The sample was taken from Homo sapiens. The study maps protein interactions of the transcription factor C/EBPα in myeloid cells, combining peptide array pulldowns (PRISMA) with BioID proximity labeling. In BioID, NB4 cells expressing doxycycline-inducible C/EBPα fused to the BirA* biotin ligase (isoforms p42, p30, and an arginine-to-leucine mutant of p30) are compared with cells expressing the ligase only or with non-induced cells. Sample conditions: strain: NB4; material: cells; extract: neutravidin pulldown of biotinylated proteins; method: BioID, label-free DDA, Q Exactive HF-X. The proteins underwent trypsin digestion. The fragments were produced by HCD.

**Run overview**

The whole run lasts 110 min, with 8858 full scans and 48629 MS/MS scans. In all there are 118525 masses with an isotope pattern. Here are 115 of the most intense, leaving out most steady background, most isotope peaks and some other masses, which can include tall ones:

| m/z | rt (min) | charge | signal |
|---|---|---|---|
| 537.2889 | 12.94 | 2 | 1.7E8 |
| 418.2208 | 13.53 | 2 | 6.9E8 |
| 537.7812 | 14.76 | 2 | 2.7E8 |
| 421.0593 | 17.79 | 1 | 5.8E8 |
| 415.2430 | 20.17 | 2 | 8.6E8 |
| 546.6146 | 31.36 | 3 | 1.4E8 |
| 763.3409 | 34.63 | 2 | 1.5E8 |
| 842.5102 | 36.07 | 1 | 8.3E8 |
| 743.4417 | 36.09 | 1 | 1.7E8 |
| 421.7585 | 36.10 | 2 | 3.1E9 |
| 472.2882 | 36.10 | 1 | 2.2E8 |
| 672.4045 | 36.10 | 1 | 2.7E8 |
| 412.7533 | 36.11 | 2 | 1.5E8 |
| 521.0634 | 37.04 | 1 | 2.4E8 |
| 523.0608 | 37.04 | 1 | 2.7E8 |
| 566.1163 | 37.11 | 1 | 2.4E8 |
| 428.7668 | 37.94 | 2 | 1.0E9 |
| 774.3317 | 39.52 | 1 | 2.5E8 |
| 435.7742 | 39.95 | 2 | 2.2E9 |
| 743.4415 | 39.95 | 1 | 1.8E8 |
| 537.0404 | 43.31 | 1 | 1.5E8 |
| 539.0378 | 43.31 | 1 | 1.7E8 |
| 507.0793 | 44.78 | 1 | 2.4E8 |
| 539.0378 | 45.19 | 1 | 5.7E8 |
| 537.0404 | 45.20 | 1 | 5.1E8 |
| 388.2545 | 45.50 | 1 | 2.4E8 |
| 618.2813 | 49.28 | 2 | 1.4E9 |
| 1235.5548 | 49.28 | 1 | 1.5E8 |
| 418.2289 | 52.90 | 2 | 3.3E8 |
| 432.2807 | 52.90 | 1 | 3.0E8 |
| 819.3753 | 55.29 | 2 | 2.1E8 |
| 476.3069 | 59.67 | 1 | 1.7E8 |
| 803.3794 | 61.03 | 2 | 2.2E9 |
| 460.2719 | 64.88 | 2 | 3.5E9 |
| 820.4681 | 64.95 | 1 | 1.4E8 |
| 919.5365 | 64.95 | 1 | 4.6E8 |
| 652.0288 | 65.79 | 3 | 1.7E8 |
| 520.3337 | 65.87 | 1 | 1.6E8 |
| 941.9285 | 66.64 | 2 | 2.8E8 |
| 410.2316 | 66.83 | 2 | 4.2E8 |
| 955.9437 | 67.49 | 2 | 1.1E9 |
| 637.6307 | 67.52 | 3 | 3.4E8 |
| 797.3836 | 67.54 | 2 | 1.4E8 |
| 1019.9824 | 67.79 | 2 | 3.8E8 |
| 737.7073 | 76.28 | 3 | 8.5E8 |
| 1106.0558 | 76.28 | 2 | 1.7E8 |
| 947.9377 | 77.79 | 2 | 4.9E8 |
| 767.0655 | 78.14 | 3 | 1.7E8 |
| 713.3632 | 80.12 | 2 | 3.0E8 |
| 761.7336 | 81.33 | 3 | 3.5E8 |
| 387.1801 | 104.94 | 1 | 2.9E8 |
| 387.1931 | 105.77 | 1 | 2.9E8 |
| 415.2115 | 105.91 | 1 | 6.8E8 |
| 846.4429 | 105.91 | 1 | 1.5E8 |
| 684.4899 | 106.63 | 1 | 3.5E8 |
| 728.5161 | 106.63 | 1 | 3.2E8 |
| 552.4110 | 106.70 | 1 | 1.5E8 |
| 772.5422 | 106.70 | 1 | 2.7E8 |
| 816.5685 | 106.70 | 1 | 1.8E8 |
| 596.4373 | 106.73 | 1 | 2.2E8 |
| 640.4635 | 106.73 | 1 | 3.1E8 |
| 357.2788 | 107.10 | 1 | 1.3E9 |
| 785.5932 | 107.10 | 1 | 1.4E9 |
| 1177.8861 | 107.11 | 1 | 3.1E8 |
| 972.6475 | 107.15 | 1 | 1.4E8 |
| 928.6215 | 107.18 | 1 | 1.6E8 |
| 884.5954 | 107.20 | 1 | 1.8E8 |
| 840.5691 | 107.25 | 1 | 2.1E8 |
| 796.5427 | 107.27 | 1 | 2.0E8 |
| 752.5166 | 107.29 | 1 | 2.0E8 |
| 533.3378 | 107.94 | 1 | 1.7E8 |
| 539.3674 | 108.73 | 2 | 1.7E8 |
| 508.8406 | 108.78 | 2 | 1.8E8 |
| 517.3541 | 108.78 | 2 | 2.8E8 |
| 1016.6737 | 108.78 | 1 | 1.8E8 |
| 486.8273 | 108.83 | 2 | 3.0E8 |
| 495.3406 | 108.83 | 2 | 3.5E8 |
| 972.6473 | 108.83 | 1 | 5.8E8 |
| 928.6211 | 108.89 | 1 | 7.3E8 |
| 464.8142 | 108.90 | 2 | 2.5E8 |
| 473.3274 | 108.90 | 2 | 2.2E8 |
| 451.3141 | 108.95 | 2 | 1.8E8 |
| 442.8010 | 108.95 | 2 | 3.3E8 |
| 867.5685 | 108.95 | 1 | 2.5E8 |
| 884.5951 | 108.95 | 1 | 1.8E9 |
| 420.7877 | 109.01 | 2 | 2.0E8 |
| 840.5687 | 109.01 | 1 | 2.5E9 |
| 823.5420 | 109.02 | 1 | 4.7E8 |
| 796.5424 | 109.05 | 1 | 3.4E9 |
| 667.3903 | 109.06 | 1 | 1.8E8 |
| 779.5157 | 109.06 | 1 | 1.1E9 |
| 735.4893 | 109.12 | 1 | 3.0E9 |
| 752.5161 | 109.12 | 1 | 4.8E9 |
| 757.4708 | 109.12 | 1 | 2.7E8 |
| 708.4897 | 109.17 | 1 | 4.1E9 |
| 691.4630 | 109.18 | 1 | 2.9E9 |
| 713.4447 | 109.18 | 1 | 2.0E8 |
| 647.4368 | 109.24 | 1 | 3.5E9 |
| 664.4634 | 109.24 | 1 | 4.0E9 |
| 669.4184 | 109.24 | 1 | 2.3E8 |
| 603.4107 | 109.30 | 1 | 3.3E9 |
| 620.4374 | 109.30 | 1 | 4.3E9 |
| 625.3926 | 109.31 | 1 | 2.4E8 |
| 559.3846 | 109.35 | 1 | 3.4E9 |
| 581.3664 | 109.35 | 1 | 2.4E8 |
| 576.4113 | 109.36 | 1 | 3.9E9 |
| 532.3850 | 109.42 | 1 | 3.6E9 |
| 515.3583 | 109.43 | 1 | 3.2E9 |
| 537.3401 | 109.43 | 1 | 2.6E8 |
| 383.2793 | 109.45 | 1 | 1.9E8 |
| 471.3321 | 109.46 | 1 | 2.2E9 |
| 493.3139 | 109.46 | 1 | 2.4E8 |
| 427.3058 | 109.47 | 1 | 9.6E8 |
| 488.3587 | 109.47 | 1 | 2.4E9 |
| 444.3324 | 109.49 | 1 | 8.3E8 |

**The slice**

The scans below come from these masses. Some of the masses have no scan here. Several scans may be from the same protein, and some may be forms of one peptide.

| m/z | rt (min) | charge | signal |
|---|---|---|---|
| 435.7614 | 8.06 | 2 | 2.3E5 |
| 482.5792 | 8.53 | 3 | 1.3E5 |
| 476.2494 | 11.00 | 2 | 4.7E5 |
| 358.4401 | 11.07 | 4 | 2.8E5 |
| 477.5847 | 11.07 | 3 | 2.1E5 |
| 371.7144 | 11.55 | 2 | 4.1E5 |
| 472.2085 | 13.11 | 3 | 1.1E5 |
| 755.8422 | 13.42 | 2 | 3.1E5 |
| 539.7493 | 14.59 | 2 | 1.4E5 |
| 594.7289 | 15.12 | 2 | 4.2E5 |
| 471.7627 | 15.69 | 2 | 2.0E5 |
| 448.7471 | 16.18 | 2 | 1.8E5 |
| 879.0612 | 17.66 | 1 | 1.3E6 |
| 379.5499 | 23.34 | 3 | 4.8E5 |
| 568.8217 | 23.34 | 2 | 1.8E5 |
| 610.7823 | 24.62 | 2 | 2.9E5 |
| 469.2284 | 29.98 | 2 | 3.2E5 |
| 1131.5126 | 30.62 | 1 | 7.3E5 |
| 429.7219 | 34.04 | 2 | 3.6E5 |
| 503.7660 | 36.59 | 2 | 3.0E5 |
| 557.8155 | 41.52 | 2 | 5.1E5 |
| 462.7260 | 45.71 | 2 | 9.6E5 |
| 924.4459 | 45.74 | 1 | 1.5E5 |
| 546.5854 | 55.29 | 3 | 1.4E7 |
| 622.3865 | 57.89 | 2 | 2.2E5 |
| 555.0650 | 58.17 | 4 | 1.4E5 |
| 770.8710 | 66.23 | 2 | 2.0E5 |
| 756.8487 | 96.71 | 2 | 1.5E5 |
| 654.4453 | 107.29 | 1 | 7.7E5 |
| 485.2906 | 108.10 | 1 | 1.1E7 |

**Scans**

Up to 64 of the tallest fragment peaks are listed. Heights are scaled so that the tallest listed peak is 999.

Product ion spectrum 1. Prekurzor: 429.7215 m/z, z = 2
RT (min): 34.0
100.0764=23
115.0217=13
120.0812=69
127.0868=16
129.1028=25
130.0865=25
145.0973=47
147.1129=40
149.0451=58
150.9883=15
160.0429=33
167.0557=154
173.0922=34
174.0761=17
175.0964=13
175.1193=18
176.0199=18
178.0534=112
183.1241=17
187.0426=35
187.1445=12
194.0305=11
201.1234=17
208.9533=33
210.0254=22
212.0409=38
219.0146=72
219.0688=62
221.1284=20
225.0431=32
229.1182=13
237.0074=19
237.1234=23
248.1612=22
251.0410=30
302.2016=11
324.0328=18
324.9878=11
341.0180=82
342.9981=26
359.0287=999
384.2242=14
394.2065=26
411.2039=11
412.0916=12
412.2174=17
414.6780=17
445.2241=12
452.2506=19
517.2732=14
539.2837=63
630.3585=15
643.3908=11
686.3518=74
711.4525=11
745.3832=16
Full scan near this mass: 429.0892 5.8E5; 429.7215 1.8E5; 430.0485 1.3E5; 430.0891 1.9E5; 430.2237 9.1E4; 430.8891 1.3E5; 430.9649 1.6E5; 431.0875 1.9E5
Best candidate: ATFSGFTK (confidence 99%)
Identified fragments: 120.0812: F immonium | 129.1028: y_1-H2O | 130.0865: y_1-NH3 | 145.0973: a_2 | 147.1129: y_1 | 173.0922: b_2 | 248.1612: y_2 | 394.2065: y_7++ | 452.2506: y_4 | 539.2837: y_5 | 686.3518: y_6

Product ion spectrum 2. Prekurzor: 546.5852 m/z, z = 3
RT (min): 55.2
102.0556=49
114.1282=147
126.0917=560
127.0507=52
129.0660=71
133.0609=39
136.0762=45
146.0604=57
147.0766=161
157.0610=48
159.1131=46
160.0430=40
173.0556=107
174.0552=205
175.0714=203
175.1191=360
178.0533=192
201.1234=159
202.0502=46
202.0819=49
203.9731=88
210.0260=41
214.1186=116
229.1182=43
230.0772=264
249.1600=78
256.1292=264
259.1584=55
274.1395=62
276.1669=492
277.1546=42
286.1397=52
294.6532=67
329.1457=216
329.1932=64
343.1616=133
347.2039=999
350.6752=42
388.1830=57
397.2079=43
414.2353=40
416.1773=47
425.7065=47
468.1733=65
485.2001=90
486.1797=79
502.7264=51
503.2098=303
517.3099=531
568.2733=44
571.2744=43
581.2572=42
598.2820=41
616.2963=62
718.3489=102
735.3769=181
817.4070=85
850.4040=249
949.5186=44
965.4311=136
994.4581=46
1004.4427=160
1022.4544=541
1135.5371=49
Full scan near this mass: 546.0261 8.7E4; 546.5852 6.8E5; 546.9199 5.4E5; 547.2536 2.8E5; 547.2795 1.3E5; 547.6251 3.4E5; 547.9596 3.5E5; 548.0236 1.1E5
Best candidate: IGAVNC[+57.0215]GDDRMLC[+57.0215]R selected as M+1 (confidence 80%) or something else (confidence 20%)
Identified fragments: 175.1191: y_1 | 425.7065: y_6++ | 502.7264: y_8-H2O++ | 718.3489: y_5-NH3 | 735.3769: y_5 | 850.4040: y_6 | 965.4311: y_7 | 1004.4427: y_8-H2O | 1022.4544: y_8

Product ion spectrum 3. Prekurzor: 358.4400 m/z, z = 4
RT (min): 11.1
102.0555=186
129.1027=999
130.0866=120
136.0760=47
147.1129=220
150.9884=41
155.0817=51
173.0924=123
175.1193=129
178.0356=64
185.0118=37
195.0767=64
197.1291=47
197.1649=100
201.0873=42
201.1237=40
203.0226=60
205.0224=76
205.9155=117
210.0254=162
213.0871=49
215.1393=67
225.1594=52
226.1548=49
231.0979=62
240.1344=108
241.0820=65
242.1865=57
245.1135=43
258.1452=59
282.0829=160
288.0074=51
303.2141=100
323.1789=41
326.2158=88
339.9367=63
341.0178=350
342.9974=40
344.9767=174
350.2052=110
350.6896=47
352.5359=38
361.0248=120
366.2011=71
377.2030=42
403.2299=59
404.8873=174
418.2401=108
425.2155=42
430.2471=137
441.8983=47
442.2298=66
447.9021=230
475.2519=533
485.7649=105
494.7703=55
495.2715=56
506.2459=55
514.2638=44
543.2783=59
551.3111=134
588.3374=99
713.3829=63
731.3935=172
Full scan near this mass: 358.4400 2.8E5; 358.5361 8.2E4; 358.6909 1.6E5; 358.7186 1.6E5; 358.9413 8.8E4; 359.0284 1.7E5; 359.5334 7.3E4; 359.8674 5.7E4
Best candidate: AEELEKPKETEK (confidence 99%)
Identified fragments: 102.0555: E immonium | 129.1027: y_1-H2O | 130.0866: y_1-NH3 | 147.1129: y_1 | 173.0924: a_2 | 201.0873: b_2 | 245.1135: y_4-NH3++ | 258.1452: y_2-H2O | 366.2011: y_6++ | 377.2030: y_3 | 430.2471: y_7++ | 485.7649: y_8-H2O++ | 494.7703: y_8++ | 495.2715: y_8++ M+1 | 506.2459: y_4 | 551.3111: y_9++ | 713.3829: y_6-H2O | 731.3935: y_6

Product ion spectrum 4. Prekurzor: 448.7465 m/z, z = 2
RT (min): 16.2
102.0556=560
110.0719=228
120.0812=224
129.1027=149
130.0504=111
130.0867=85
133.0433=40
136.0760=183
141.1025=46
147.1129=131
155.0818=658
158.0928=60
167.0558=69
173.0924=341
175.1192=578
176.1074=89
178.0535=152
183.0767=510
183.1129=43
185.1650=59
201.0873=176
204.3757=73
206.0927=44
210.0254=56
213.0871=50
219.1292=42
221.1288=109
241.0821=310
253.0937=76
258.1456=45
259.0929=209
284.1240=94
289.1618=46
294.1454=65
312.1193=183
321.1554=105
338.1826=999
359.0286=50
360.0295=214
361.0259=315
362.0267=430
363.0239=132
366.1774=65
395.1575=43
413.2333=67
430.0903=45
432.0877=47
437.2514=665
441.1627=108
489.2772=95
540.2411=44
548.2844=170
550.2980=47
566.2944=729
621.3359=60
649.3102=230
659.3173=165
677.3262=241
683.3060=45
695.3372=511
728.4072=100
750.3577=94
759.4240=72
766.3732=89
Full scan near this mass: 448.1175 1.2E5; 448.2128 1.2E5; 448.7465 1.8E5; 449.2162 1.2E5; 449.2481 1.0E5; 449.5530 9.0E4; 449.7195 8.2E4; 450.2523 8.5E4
Best candidate: HDIIAAEK (confidence 80%) or something else (confidence 20%)
Identified fragments: 102.0556: E immonium | 110.0719: H immonium | 129.1027: y_1-H2O | 130.0867: y_1-NH3 | 147.1129: y_1 | 253.0937: b_2 | 258.1456: y_2-H2O | 338.1826: a_3 | 366.1774: b_3 | 550.2980: b_5 | 621.3359: b_6 | 759.4240: y_7

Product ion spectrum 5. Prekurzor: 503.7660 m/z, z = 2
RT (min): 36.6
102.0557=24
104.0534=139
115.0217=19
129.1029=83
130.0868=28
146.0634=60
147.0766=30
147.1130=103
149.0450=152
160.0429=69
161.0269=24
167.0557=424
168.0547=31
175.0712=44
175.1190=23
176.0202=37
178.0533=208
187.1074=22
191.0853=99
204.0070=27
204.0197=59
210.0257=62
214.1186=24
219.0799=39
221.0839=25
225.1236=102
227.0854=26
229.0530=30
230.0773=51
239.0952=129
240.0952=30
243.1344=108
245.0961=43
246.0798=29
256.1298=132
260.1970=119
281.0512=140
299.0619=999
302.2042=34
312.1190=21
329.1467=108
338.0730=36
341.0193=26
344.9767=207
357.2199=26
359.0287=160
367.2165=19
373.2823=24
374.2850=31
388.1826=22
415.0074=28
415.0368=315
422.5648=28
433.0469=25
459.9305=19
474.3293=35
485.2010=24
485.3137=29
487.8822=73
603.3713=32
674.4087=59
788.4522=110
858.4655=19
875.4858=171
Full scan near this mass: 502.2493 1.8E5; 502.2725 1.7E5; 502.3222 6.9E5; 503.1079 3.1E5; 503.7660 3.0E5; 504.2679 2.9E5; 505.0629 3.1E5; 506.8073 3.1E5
Best candidate: MSNAETLLK (confidence 99%)
Identified fragments: 102.0557: E immonium | 104.0534: M immonium | 129.1029: y_1-H2O | 130.0868: y_1-NH3 | 147.1130: y_1 | 191.0853: a_2 | 219.0799: b_2 | 260.1970: y_2 | 373.2823: y_3 | 474.3293: y_4 | 603.3713: y_5 | 674.4087: y_6 | 788.4522: y_7 | 858.4655: y_8-NH3 | 875.4858: y_8

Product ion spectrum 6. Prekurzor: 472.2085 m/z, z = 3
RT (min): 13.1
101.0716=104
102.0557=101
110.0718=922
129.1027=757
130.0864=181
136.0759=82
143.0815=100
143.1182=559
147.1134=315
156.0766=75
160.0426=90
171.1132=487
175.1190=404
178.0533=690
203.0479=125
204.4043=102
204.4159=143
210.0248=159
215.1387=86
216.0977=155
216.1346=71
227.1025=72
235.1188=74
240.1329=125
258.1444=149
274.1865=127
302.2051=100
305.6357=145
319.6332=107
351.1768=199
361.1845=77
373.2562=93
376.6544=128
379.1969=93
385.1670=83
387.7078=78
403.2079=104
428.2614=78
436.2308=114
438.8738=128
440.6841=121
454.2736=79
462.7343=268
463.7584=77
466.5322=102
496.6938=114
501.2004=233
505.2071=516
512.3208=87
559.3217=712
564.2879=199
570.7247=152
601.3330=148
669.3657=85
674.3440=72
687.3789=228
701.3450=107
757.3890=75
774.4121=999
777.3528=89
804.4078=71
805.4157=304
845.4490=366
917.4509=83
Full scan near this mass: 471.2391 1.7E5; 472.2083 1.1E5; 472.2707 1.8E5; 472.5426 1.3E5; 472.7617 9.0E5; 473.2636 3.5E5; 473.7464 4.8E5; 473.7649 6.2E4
Best candidate: M[+15.9949]E[-18.0106]ELHNQEMQK (confidence 45%) or M[+15.9949]EE[-18.0106]LHNQEMQK (confidence 45%)
The site of the modification is ambiguous.
Identified fragments for the leading candidate: 101.0716: Q immonium | 102.0557: E immonium | 110.0718: H immonium | 129.1027: y_1-H2O | 130.0864: y_1-NH3 | 147.1134: y_1 | 258.1444: y_2-NH3 | 319.6332: b_5++ | 376.6544: b_6++ | 440.6841: b_7++ | 466.5322: precursor-NH3+++ | 496.6938: b_8-NH3++ | 501.2004: b_4 | 505.2071: b_8++ | 570.7247: b_9++ | 777.3528: y_6

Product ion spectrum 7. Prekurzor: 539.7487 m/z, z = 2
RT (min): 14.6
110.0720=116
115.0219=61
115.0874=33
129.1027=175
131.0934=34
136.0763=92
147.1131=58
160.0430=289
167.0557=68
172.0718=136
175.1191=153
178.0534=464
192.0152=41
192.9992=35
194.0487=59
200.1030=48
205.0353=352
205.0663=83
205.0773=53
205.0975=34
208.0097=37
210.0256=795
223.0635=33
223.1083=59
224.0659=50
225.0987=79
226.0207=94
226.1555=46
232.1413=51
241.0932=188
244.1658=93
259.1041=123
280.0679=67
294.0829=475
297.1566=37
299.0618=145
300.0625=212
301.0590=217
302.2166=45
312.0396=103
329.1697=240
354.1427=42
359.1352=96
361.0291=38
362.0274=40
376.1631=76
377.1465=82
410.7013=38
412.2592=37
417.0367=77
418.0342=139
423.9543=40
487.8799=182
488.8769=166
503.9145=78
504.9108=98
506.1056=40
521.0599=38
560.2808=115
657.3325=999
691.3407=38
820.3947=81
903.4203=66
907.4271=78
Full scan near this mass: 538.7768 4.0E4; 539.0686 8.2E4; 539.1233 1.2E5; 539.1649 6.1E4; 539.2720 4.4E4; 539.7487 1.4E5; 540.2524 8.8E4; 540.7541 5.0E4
Best candidate: GNSYPGAAEGR (confidence 99%)
Identified fragments: 136.0763: Y immonium | 172.0718: b_2 | 175.1191: y_1 | 200.1030: int. GAA | 232.1413: y_2 | 241.0932: b_3-H2O | 259.1041: b_3 | 297.1566: int. PGAA | 329.1697: y_7++ | 410.7013: y_8++ | 560.2808: y_6 | 657.3325: y_7 | 820.3947: y_8 | 907.4271: y_9

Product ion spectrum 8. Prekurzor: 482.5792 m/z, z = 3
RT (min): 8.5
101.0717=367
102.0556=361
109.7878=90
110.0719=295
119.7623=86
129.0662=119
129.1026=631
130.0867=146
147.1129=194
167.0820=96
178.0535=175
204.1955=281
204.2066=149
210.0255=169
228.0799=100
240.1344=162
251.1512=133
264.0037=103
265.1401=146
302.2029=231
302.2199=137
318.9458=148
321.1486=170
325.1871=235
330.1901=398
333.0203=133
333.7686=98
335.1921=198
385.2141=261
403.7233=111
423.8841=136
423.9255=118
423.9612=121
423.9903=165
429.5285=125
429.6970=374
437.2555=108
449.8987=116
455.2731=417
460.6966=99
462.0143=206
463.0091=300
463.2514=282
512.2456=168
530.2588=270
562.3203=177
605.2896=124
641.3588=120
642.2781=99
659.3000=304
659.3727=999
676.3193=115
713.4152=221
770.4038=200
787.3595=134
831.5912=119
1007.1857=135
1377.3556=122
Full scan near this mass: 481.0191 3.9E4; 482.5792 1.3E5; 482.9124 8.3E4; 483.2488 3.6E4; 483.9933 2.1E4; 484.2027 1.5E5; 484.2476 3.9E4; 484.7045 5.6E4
Best candidate: KEGNTEQPVQTSK (confidence 99%)
Identified fragments: 101.0717: Q immonium | 102.0556: E immonium | 129.1026: y_1-H2O | 130.0867: y_1-NH3 | 147.1129: y_1 | 240.1344: b_2-H2O | 321.1486: b_6-H2O++ | 325.1871: int. QPV | 330.1901: y_6++ | 335.1921: y_3 | 385.2141: y_7-H2O++ | 463.2514: y_4 | 512.2456: b_5-H2O | 530.2588: b_5 | 562.3203: y_5 | 641.3588: y_6-H2O | 642.2781: b_6-NH3 | 659.3000: b_6 | 659.3727: y_6 | 770.4038: y_7-NH3 | 787.3595: b_7

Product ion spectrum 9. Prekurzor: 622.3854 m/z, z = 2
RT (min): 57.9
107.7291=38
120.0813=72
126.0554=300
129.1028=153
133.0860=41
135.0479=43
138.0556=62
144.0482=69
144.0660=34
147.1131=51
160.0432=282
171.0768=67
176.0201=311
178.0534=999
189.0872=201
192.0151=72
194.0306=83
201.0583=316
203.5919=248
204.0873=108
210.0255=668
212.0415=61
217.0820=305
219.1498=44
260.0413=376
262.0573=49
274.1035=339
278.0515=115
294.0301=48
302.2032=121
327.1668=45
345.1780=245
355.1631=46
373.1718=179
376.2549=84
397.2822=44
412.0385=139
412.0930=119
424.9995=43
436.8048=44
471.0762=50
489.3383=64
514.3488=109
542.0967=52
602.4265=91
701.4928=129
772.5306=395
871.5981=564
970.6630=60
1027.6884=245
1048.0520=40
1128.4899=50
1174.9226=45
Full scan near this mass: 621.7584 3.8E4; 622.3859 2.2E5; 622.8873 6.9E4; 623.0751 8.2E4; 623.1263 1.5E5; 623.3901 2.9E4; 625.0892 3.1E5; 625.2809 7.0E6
Best candidate: SEGVVAVLLTKK (confidence 99%)
Identified fragments: 129.1028: y_1-H2O | 147.1131: y_1 | 189.0872: a_2 | 217.0820: b_2 | 274.1035: b_3 | 345.1780: a_4 | 355.1631: b_4-H2O | 373.1718: b_4 | 376.2549: y_3 | 397.2822: int. AVLL | 489.3383: y_4 | 514.3488: y_10++ | 602.4265: y_5 | 701.4928: y_6 | 772.5306: y_7 | 871.5981: y_8 | 970.6630: y_9 | 1027.6884: y_10

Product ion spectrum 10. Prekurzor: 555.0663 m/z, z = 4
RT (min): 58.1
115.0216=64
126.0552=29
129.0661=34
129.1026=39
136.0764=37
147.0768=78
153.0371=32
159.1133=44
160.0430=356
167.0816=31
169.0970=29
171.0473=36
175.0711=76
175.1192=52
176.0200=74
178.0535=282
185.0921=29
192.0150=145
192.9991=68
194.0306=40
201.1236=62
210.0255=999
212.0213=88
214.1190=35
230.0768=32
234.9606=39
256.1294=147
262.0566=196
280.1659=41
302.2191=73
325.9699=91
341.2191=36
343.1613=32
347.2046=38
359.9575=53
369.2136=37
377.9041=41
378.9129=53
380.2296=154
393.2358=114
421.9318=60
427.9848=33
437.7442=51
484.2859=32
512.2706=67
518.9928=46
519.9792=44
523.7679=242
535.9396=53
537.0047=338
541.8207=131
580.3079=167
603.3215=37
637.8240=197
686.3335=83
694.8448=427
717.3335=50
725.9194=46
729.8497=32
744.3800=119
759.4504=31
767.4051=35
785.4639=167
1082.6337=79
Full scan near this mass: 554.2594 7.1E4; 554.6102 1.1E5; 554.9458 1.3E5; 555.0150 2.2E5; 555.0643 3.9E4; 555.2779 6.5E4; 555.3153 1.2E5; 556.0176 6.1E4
Best candidate: EKPQANVPSALPSLPAGSGLKR (confidence 60%) or something else (confidence 40%)
Identified fragments: 169.0970: b_3-H2O++ | 175.1192: y_1 | 393.2358: y_8++ | 484.2859: y_15+++ | 541.8207: y_11++ | 725.9194: y_15++ | 767.4051: b_7 | 785.4639: y_8 | 1082.6337: y_11

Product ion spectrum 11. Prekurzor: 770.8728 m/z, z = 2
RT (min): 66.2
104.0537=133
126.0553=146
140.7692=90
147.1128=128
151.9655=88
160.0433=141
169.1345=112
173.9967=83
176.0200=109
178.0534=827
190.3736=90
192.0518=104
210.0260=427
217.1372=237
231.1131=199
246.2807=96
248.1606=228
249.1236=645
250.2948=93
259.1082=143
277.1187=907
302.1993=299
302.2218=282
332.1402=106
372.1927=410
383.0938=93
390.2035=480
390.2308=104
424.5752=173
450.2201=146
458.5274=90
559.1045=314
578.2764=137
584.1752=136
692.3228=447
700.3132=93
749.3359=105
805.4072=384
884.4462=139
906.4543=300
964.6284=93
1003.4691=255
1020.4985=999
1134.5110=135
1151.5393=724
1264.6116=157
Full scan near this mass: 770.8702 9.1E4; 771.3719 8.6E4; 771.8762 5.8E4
Best candidate: EFLMNTLNQSDTK (confidence 99%)
Identified fragments: 104.0537: M immonium | 147.1128: y_1 | 248.1606: y_2 | 249.1236: a_2 | 259.1082: b_2-H2O | 277.1187: b_2 | 372.1927: b_3-H2O | 390.2035: b_3 | 450.2201: y_4 | 578.2764: y_5 | 692.3228: y_6 | 805.4072: y_7 | 906.4543: y_8 | 1003.4691: y_9-NH3 | 1020.4985: y_9 | 1134.5110: y_10-NH3 | 1151.5393: y_10 | 1264.6116: y_11

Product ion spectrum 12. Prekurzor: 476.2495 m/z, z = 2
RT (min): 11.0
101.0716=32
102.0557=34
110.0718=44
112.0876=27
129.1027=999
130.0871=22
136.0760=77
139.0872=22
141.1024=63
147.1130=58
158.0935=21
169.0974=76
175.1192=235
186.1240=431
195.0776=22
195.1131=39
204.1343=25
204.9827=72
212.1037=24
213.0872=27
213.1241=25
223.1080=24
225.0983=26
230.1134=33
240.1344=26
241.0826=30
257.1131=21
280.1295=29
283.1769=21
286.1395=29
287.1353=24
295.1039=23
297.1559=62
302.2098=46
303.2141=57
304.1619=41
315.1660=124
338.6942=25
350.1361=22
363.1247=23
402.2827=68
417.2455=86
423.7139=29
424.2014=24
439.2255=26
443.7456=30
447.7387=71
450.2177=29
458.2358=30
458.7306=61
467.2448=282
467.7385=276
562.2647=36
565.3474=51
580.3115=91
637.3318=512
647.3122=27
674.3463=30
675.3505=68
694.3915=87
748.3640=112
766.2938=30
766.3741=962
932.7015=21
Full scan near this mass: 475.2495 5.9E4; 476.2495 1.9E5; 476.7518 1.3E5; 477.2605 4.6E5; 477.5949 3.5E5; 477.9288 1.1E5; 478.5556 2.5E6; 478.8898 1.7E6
Best candidate: GKEGYIER (confidence 99%)
Identified fragments: 102.0557: E immonium | 112.0876: R-NH3 immonium | 136.0760: Y immonium | 158.0935: y_1-NH3 | 169.0974: b_2-NH3 | 175.1192: y_1 | 186.1240: b_2 | 287.1353: y_2-NH3 | 297.1559: b_3-H2O | 304.1619: y_2 | 315.1660: b_3 | 350.1361: int. EGY | 417.2455: y_3 | 439.2255: y_7-NH3++ | 447.7387: y_7++ | 467.2448: precursor-H2O++ | 467.7385: precursor-NH3++ | 580.3115: y_4 | 637.3318: y_5 | 748.3640: y_6-H2O | 766.3741: y_6

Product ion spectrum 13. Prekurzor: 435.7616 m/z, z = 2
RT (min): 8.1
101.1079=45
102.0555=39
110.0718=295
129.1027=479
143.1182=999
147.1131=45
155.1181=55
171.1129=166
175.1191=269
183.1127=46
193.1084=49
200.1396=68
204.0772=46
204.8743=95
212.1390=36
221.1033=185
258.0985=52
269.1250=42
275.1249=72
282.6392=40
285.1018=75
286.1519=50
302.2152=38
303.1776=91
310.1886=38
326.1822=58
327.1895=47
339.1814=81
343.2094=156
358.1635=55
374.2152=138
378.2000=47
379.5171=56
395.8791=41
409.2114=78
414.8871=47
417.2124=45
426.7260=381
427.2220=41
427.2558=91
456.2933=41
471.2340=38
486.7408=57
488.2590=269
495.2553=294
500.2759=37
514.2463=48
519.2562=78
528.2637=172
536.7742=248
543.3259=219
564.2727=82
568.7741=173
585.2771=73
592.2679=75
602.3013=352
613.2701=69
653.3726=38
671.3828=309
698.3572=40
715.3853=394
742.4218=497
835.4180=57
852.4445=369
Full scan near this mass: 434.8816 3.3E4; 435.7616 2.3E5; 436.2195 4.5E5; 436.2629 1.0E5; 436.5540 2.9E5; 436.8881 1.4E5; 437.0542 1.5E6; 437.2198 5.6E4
Best candidate: KAQSIPAR (confidence 99%)
Identified fragments: 101.1079: a_1 | 175.1191: y_1 | 183.1127: b_2-NH3 | 200.1396: b_2 | 310.1886: b_3-H2O | 326.1822: y_3-NH3 | 327.1895: y_6-H2O++ | 343.2094: y_3 | 456.2933: y_4 | 543.3259: y_5 | 653.3726: y_6-H2O | 671.3828: y_6 | 742.4218: y_7
Another precursor seems to contribute: GLM[+15.9949]HHLNNAQR, charge 3, m/z 436.22; its peaks: 171.1129: b_2 | 303.1776: y_2 | 374.2152: y_3 | 488.2590: y_4 | 592.2679: b_5 | 602.3013: y_5 | 715.3853: y_6 | 852.4445: y_7

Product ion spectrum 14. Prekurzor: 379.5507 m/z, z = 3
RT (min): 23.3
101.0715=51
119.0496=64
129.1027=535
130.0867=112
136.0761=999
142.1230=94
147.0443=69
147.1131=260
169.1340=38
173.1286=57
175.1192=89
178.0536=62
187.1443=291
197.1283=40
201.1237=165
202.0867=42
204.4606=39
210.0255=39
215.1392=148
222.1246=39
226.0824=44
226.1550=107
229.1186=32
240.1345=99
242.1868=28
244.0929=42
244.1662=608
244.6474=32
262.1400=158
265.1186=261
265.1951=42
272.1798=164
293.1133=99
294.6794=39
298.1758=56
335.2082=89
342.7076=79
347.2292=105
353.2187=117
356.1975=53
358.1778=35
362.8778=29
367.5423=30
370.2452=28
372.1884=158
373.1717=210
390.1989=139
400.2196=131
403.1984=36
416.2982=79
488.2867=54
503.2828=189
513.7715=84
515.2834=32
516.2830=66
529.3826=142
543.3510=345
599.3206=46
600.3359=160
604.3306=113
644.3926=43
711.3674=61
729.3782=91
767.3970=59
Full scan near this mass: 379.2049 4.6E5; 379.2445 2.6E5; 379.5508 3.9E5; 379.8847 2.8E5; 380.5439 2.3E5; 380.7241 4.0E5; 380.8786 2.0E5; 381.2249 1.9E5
Best candidate: QKLYTLQDK (confidence 99%)
Identified fragments: 101.0715: a_1 | 129.1027: y_1-H2O | 130.0867: y_1-NH3 | 136.0761: Y immonium | 147.1131: y_1 | 240.1345: b_2-NH3 | 262.1400: y_2 | 353.2187: b_3-NH3 | 370.2452: b_3 | 372.1884: y_3-H2O | 373.1717: y_3-NH3 | 390.1989: y_3 | 503.2828: y_4 | 516.2830: b_4-NH3 | 604.3306: y_5 | 767.3970: y_6

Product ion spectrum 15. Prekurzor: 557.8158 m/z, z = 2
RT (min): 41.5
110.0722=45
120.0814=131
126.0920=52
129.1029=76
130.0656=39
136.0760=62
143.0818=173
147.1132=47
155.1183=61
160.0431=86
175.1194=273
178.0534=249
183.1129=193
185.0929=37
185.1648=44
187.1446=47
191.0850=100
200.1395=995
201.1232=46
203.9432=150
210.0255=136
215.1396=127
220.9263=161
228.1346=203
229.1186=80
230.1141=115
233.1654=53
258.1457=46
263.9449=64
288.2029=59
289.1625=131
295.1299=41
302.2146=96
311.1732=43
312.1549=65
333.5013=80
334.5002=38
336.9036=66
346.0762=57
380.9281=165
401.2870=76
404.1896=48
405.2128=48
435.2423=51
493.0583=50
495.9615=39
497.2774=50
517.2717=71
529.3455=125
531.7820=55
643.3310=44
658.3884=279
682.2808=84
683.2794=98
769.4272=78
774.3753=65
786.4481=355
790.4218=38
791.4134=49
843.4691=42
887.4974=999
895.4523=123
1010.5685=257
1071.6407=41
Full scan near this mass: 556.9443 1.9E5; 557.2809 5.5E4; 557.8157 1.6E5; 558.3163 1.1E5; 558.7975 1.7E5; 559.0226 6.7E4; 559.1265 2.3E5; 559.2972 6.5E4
Best candidate: NLTQEQLIR (confidence 99%)
Identified fragments: 175.1194: y_1 | 187.1446: int. LT-CO | 200.1395: a_2 | 215.1396: int. LT | 228.1346: b_2 | 230.1141: int. TQ | 288.2029: y_2 | 311.1732: b_3-H2O | 312.1549: b_3-NH3 | 401.2870: y_3 | 435.2423: y_7-H2O++ | 529.3455: y_4 | 658.3884: y_5 | 769.4272: y_6-NH3 | 786.4481: y_6 | 887.4974: y_7

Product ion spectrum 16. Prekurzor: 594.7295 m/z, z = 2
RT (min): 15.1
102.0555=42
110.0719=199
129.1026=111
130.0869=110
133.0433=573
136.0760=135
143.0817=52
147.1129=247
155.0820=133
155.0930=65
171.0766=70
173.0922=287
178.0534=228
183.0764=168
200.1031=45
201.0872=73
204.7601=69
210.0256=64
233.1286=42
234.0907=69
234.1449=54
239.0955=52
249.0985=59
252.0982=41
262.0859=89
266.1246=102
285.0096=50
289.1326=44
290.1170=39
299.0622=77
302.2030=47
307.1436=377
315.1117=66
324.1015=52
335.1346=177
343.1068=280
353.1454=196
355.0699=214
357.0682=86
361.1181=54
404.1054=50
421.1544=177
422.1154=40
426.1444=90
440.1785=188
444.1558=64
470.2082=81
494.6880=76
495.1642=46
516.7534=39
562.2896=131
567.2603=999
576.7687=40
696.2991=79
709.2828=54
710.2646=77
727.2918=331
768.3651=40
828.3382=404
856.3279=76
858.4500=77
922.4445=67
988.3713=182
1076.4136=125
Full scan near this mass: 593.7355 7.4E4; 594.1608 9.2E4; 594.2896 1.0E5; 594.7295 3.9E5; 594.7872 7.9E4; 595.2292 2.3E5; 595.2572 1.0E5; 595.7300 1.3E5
Best candidate: EAC[+57.0215]TC[+57.0215]PYC[+57.0215]K (confidence 99%)
Identified fragments: 102.0555: a_1 | 129.1026: y_1-H2O | 130.0869: y_1-NH3 | 133.0433: C(cam) immonium | 136.0760: Y immonium | 147.1129: y_1 | 173.0922: a_2 | 183.0764: b_2-H2O | 201.0872: b_2 | 234.0907: int. C[+57.0215]T-CO | 262.0859: int. C[+57.0215]T | 289.1326: y_2-H2O | 290.1170: y_2-NH3 | 307.1436: y_2 | 324.1015: int. YC[+57.0215] | 343.1068: b_3-H2O | 361.1181: b_3 | 404.1054: int. C[+57.0215]TC[+57.0215]-H2O | 421.1544: int. C[+57.0215]PY | 422.1154: int. C[+57.0215]TC[+57.0215] | 444.1558: b_4-H2O | 470.2082: y_3 | 494.6880: y_7++ | 567.2603: y_4 | 710.2646: y_5-NH3 | 727.2918: y_5 | 828.3382: y_6 | 988.3713: y_7

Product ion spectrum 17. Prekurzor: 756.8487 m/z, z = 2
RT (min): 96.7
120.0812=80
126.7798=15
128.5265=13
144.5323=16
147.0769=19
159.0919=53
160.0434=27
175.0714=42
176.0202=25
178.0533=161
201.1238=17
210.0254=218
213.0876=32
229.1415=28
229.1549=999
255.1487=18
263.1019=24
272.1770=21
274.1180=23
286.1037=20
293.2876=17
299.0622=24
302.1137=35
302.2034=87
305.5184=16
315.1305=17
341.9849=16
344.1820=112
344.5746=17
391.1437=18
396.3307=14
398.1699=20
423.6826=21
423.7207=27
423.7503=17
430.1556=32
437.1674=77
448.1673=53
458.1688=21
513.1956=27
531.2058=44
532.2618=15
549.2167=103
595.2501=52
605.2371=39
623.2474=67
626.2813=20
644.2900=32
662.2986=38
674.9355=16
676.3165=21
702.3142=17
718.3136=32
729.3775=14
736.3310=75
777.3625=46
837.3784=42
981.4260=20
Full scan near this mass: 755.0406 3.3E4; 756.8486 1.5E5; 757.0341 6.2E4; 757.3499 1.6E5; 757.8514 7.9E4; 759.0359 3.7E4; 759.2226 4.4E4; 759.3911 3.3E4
Best candidate: SSFDWLTGSSTDPL (confidence 99%)
Identified fragments: 120.0812: F immonium | 147.0769: a_2 | 159.0919: W immonium | 175.0714: b_2 | 213.0876: int. DP | 229.1549: y_2 | 263.1019: int. FD | 274.1180: int. DW-CO | 302.1137: int. DW | 344.1820: y_3 | 391.1437: int. SSTD | 437.1674: b_4 | 532.2618: y_5 | 595.2501: a_5 | 605.2371: b_5-H2O | 623.2474: b_5 | 676.3165: y_7 | 718.3136: b_6-H2O | 736.3310: b_6 | 777.3625: y_8 | 837.3784: b_7 | 981.4260: b_9

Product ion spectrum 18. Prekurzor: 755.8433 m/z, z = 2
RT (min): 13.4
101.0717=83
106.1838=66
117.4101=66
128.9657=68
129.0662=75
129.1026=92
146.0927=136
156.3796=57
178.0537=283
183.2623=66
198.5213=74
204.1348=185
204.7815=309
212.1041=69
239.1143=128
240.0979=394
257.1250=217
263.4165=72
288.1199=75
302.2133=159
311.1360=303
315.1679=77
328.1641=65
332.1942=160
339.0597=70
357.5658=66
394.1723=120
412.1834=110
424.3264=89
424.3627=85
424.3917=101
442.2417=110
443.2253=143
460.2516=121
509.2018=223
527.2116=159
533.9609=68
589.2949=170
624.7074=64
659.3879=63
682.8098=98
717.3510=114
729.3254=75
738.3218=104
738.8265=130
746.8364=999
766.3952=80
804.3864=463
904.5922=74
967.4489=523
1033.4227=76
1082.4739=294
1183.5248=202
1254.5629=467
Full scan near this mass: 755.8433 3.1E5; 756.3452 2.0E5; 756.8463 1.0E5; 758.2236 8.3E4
Best candidate: QQATDYSQEQQGK (confidence 99%)
Identified fragments: 101.0717: a_1 | 129.1026: y_1-H2O | 204.1348: y_2 | 239.1143: b_2-H2O | 240.0979: b_2-NH3 | 257.1250: b_2 | 288.1199: int. ATD | 311.1360: b_3-NH3 | 315.1679: y_3-NH3 | 328.1641: b_3 | 332.1942: y_3 | 412.1834: b_4-NH3 | 442.2417: y_4-H2O | 443.2253: y_4-NH3 | 460.2516: y_4 | 527.2116: b_5-NH3 | 589.2949: y_5 | 682.8098: y_12-H2O++ | 717.3510: y_6 | 746.8364: precursor-H2O++ | 804.3864: y_7 | 967.4489: y_8 | 1033.4227: b_9-H2O | 1082.4739: y_9 | 1183.5248: y_10 | 1254.5629: y_11

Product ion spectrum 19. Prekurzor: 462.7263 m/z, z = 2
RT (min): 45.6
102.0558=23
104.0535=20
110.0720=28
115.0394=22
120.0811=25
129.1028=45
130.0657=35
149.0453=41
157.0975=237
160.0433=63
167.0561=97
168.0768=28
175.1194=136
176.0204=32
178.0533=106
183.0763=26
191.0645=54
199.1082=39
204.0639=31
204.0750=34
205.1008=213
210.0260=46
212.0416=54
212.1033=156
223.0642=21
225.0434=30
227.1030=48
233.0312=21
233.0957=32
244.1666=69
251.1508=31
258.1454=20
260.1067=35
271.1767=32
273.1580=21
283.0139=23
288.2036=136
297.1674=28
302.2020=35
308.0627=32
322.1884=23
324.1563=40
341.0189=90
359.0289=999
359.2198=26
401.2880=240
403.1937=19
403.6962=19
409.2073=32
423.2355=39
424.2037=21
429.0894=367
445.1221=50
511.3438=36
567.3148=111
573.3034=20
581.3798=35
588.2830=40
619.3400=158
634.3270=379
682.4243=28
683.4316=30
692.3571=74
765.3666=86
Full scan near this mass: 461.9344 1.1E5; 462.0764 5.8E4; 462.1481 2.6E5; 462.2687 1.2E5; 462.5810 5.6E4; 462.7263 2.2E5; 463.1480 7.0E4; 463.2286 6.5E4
Best candidate: TMPAAMFR (confidence 85%) or something else (confidence 15%)
Identified fragments: 104.0535: M immonium | 120.0811: F immonium | 175.1194: y_1 | 205.1008: a_2 | 233.0957: b_2 | 322.1884: y_2 | 692.3571: y_6

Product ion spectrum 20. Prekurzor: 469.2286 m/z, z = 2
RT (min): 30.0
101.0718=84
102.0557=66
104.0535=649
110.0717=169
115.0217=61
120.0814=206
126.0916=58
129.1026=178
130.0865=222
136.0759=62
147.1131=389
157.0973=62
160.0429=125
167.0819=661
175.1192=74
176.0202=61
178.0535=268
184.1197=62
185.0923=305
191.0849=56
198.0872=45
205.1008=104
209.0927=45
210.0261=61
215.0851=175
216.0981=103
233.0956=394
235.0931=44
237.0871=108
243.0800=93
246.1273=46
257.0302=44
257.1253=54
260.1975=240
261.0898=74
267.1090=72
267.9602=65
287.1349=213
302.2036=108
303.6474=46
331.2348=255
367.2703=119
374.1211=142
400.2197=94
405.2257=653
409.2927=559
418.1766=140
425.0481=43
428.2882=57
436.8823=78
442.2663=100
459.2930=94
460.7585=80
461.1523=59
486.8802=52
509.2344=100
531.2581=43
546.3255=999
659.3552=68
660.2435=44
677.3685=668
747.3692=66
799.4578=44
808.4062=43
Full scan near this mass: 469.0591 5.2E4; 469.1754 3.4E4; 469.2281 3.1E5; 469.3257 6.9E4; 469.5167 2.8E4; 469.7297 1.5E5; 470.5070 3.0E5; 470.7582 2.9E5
Best candidate: EMMSQALK (confidence 99%)
Identified fragments: 101.0718: Q immonium | 102.0557: a_1 | 104.0535: M immonium | 129.1026: y_1-H2O | 130.0865: y_1-NH3 | 147.1131: y_1 | 198.0872: int. SQ-H2O | 216.0981: int. SQ | 233.0956: a_2 | 243.0800: b_2-H2O | 260.1975: y_2 | 261.0898: b_2 | 287.1349: int. SQA | 331.2348: y_3 | 374.1211: b_3-H2O | 400.2197: int. SQAL | 418.1766: int. MSQA | 442.2663: y_4-NH3 | 459.2930: y_4 | 461.1523: b_4-H2O | 546.3255: y_5 | 659.3552: y_6-H2O | 660.2435: b_6-H2O | 677.3685: y_6 | 808.4062: y_7

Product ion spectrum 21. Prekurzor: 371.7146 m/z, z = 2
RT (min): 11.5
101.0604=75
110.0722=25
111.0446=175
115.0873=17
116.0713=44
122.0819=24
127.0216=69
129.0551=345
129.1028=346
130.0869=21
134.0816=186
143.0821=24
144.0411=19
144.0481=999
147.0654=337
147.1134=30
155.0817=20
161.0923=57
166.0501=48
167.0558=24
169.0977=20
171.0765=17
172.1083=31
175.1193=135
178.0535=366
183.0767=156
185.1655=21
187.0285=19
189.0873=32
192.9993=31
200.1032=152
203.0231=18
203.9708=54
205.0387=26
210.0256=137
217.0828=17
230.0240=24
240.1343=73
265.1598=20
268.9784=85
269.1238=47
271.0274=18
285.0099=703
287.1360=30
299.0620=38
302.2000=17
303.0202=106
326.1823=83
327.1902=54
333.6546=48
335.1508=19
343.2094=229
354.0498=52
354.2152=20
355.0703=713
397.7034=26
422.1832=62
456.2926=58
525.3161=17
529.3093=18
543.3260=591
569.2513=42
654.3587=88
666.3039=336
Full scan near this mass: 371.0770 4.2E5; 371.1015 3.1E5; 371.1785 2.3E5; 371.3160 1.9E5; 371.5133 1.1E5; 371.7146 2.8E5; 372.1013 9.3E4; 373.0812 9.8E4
Relative to scan 13, the neutral mass is about 128.09 Da lighter. The peaks in common include scan 13's y_1, y_3, y_4 and y_5.
Best candidate: AQSIPAR (confidence 95%)
Identified fragments: 172.1083: a_2 | 175.1193: y_1 | 183.0767: b_2-NH3 | 200.1032: b_2 | 269.1238: b_3-H2O | 287.1360: b_3 | 326.1823: y_3-NH3 | 327.1902: y_6-H2O++ | 343.2094: y_3 | 456.2926: y_4 | 525.3161: y_5-H2O | 543.3260: y_5 | 654.3587: y_6-NH3

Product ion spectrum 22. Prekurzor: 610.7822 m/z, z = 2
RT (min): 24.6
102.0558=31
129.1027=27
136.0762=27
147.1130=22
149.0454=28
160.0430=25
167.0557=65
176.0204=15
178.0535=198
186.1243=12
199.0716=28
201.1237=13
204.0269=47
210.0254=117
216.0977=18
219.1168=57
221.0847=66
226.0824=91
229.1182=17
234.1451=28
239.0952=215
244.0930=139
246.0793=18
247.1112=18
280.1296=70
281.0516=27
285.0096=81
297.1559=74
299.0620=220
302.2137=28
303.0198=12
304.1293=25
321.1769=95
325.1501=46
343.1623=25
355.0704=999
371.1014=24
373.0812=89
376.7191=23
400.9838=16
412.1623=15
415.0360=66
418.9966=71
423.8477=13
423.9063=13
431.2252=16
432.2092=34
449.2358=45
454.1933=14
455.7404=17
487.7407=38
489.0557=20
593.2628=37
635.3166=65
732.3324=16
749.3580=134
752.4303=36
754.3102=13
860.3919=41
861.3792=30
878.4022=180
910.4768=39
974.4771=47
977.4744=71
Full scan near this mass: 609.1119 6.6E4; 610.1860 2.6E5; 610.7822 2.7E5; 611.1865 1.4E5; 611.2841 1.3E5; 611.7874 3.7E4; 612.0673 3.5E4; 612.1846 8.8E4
Best candidate: ENVENWQSSK (confidence 99%)
Identified fragments: 102.0558: a_1 | 129.1027: y_1-H2O | 147.1130: y_1 | 216.0977: a_2 | 226.0824: b_2-H2O | 234.1451: y_2 | 244.0930: b_2 | 321.1769: y_3 | 325.1501: b_3-H2O | 343.1623: b_3 | 431.2252: y_4-H2O | 432.2092: y_4-NH3 | 449.2358: y_4 | 454.1933: b_4-H2O | 635.3166: y_5 | 732.3324: y_6-NH3 | 749.3580: y_6 | 754.3102: b_6-H2O | 860.3919: y_7-H2O | 861.3792: y_7-NH3 | 878.4022: y_7 | 977.4744: y_8

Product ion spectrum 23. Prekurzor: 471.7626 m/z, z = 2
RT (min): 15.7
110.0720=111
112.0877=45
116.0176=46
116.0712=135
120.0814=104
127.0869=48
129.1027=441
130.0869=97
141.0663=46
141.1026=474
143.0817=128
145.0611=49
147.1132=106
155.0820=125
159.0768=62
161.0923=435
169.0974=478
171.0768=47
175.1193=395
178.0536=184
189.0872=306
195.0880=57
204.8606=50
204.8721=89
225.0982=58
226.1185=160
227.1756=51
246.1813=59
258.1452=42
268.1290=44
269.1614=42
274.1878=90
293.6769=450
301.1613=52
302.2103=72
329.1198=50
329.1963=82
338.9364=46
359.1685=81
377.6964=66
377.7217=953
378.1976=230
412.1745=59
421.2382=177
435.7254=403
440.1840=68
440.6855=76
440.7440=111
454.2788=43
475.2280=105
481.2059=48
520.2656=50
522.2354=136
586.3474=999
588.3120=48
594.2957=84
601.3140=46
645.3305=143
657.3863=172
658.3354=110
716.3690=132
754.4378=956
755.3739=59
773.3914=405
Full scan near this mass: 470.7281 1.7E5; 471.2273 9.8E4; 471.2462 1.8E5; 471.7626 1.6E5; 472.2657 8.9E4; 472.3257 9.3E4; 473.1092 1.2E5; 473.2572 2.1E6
Best candidate: TSPAPWKR (confidence 95%)
Identified fragments: 112.0877: R-NH3 immonium | 141.1026: int. PA-CO | 161.0923: a_2 | 169.0974: int. PA | 171.0768: b_2-H2O | 175.1193: y_1 | 189.0872: b_2 | 258.1452: a_3 | 268.1290: b_3-H2O | 293.6769: y_4++ | 329.1963: y_5++ | 377.7217: y_6++ | 421.2382: y_7++ | 586.3474: y_4 | 657.3863: y_5 | 754.4378: y_6

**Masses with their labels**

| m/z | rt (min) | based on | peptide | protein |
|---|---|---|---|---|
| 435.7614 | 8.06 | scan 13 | KAQSIPAR | CFDP1 |
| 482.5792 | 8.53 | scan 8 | KEGNTEQPVQTSK | RCOR3 |
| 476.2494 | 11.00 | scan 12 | GKEGYIER | CFDP1 |
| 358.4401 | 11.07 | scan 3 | AEELEKPKETEK | CFDP1 |
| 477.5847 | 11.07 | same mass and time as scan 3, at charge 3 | AEELEKPKETEK | CFDP1 |
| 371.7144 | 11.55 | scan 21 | AQSIPAR | CFDP1 |
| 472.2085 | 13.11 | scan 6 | M[+15.9949]E[-18.0106]ELHNQEMQK (site uncertain) | SFPQ |
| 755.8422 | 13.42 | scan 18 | QQATDYSQEQQGK | HIVEP1 |
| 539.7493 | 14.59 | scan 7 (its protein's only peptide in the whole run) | GNSYPGAAEGR | ZNF629 (rests on one peptide) |
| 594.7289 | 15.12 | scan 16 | EAC[+57.0215]TC[+57.0215]PYC[+57.0215]K | SP1 |
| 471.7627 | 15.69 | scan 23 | TSPAPWKR | SRRM2 |
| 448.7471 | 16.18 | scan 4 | HDIIAAEK (uncertain) | PRKDC, if the peptide is right |
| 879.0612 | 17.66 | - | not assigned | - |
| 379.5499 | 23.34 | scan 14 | QKLYTLQDK | FASN |
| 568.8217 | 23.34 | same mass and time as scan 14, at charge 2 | QKLYTLQDK | FASN |
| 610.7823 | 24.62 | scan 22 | ENVENWQSSK | PCF11 |
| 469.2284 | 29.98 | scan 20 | EMMSQALK | ETS1 |
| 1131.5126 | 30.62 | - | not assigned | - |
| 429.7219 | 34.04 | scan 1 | ATFSGFTK | ETS1 |
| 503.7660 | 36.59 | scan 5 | MSNAETLLK | HIVEP1 |
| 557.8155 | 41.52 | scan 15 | NLTQEQLIR | PCF11 |
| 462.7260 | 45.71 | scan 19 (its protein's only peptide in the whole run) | TMPAAMFR | APBA2 (rests on one peptide) |
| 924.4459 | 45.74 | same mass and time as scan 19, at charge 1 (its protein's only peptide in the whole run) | TMPAAMFR | APBA2 (rests on one peptide) |
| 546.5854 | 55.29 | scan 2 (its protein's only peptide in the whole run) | IGAVNC[+57.0215]GDDRMLC[+57.0215]R selected as M+1 (uncertain) | DNAJC10, if the peptide is right (rests on one peptide) |
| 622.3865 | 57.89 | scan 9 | SEGVVAVLLTKK | FASN |
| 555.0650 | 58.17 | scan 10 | EKPQANVPSALPSLPAGSGLKR (uncertain) | CFDP1, if the peptide is right |
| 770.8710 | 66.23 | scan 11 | EFLMNTLNQSDTK | PCF11 |
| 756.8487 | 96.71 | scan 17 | SSFDWLTGSSTDPL | PRKDC |
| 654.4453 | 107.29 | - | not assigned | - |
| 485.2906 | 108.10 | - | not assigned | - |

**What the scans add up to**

- Scans 1 and 20: 2 peptides of Protein C-ets-1 (ETS1, P14921). These scans cover residues 43-58 of its 441 residues.
- Scans 3, 12, 13 and 21: 4 peptides of Craniofacial development protein 1 (CFDP1, Q9UEE9). These scans cover residues 54-61, 151-162 and 267-274 of its 299 residues. Scan 10 may belong here too.
- Scans 5 and 18: 2 peptides of Zinc finger protein 40 (HIVEP1, P15822). These scans cover residues 522-530 and 649-661 of its 2718 residues.
- Scans 9 and 14: 2 peptides of Fatty acid synthase (FASN, P49327). These scans cover residues 225-236 and 1064-1072 of its 2511 residues.
- Scans 11, 15 and 22: 3 peptides of Pre-mRNA cleavage complex 2 protein Pcf11 (PCF11, O94913). These scans cover residues 197-205, 316-328 and 583-592 of its 1555 residues.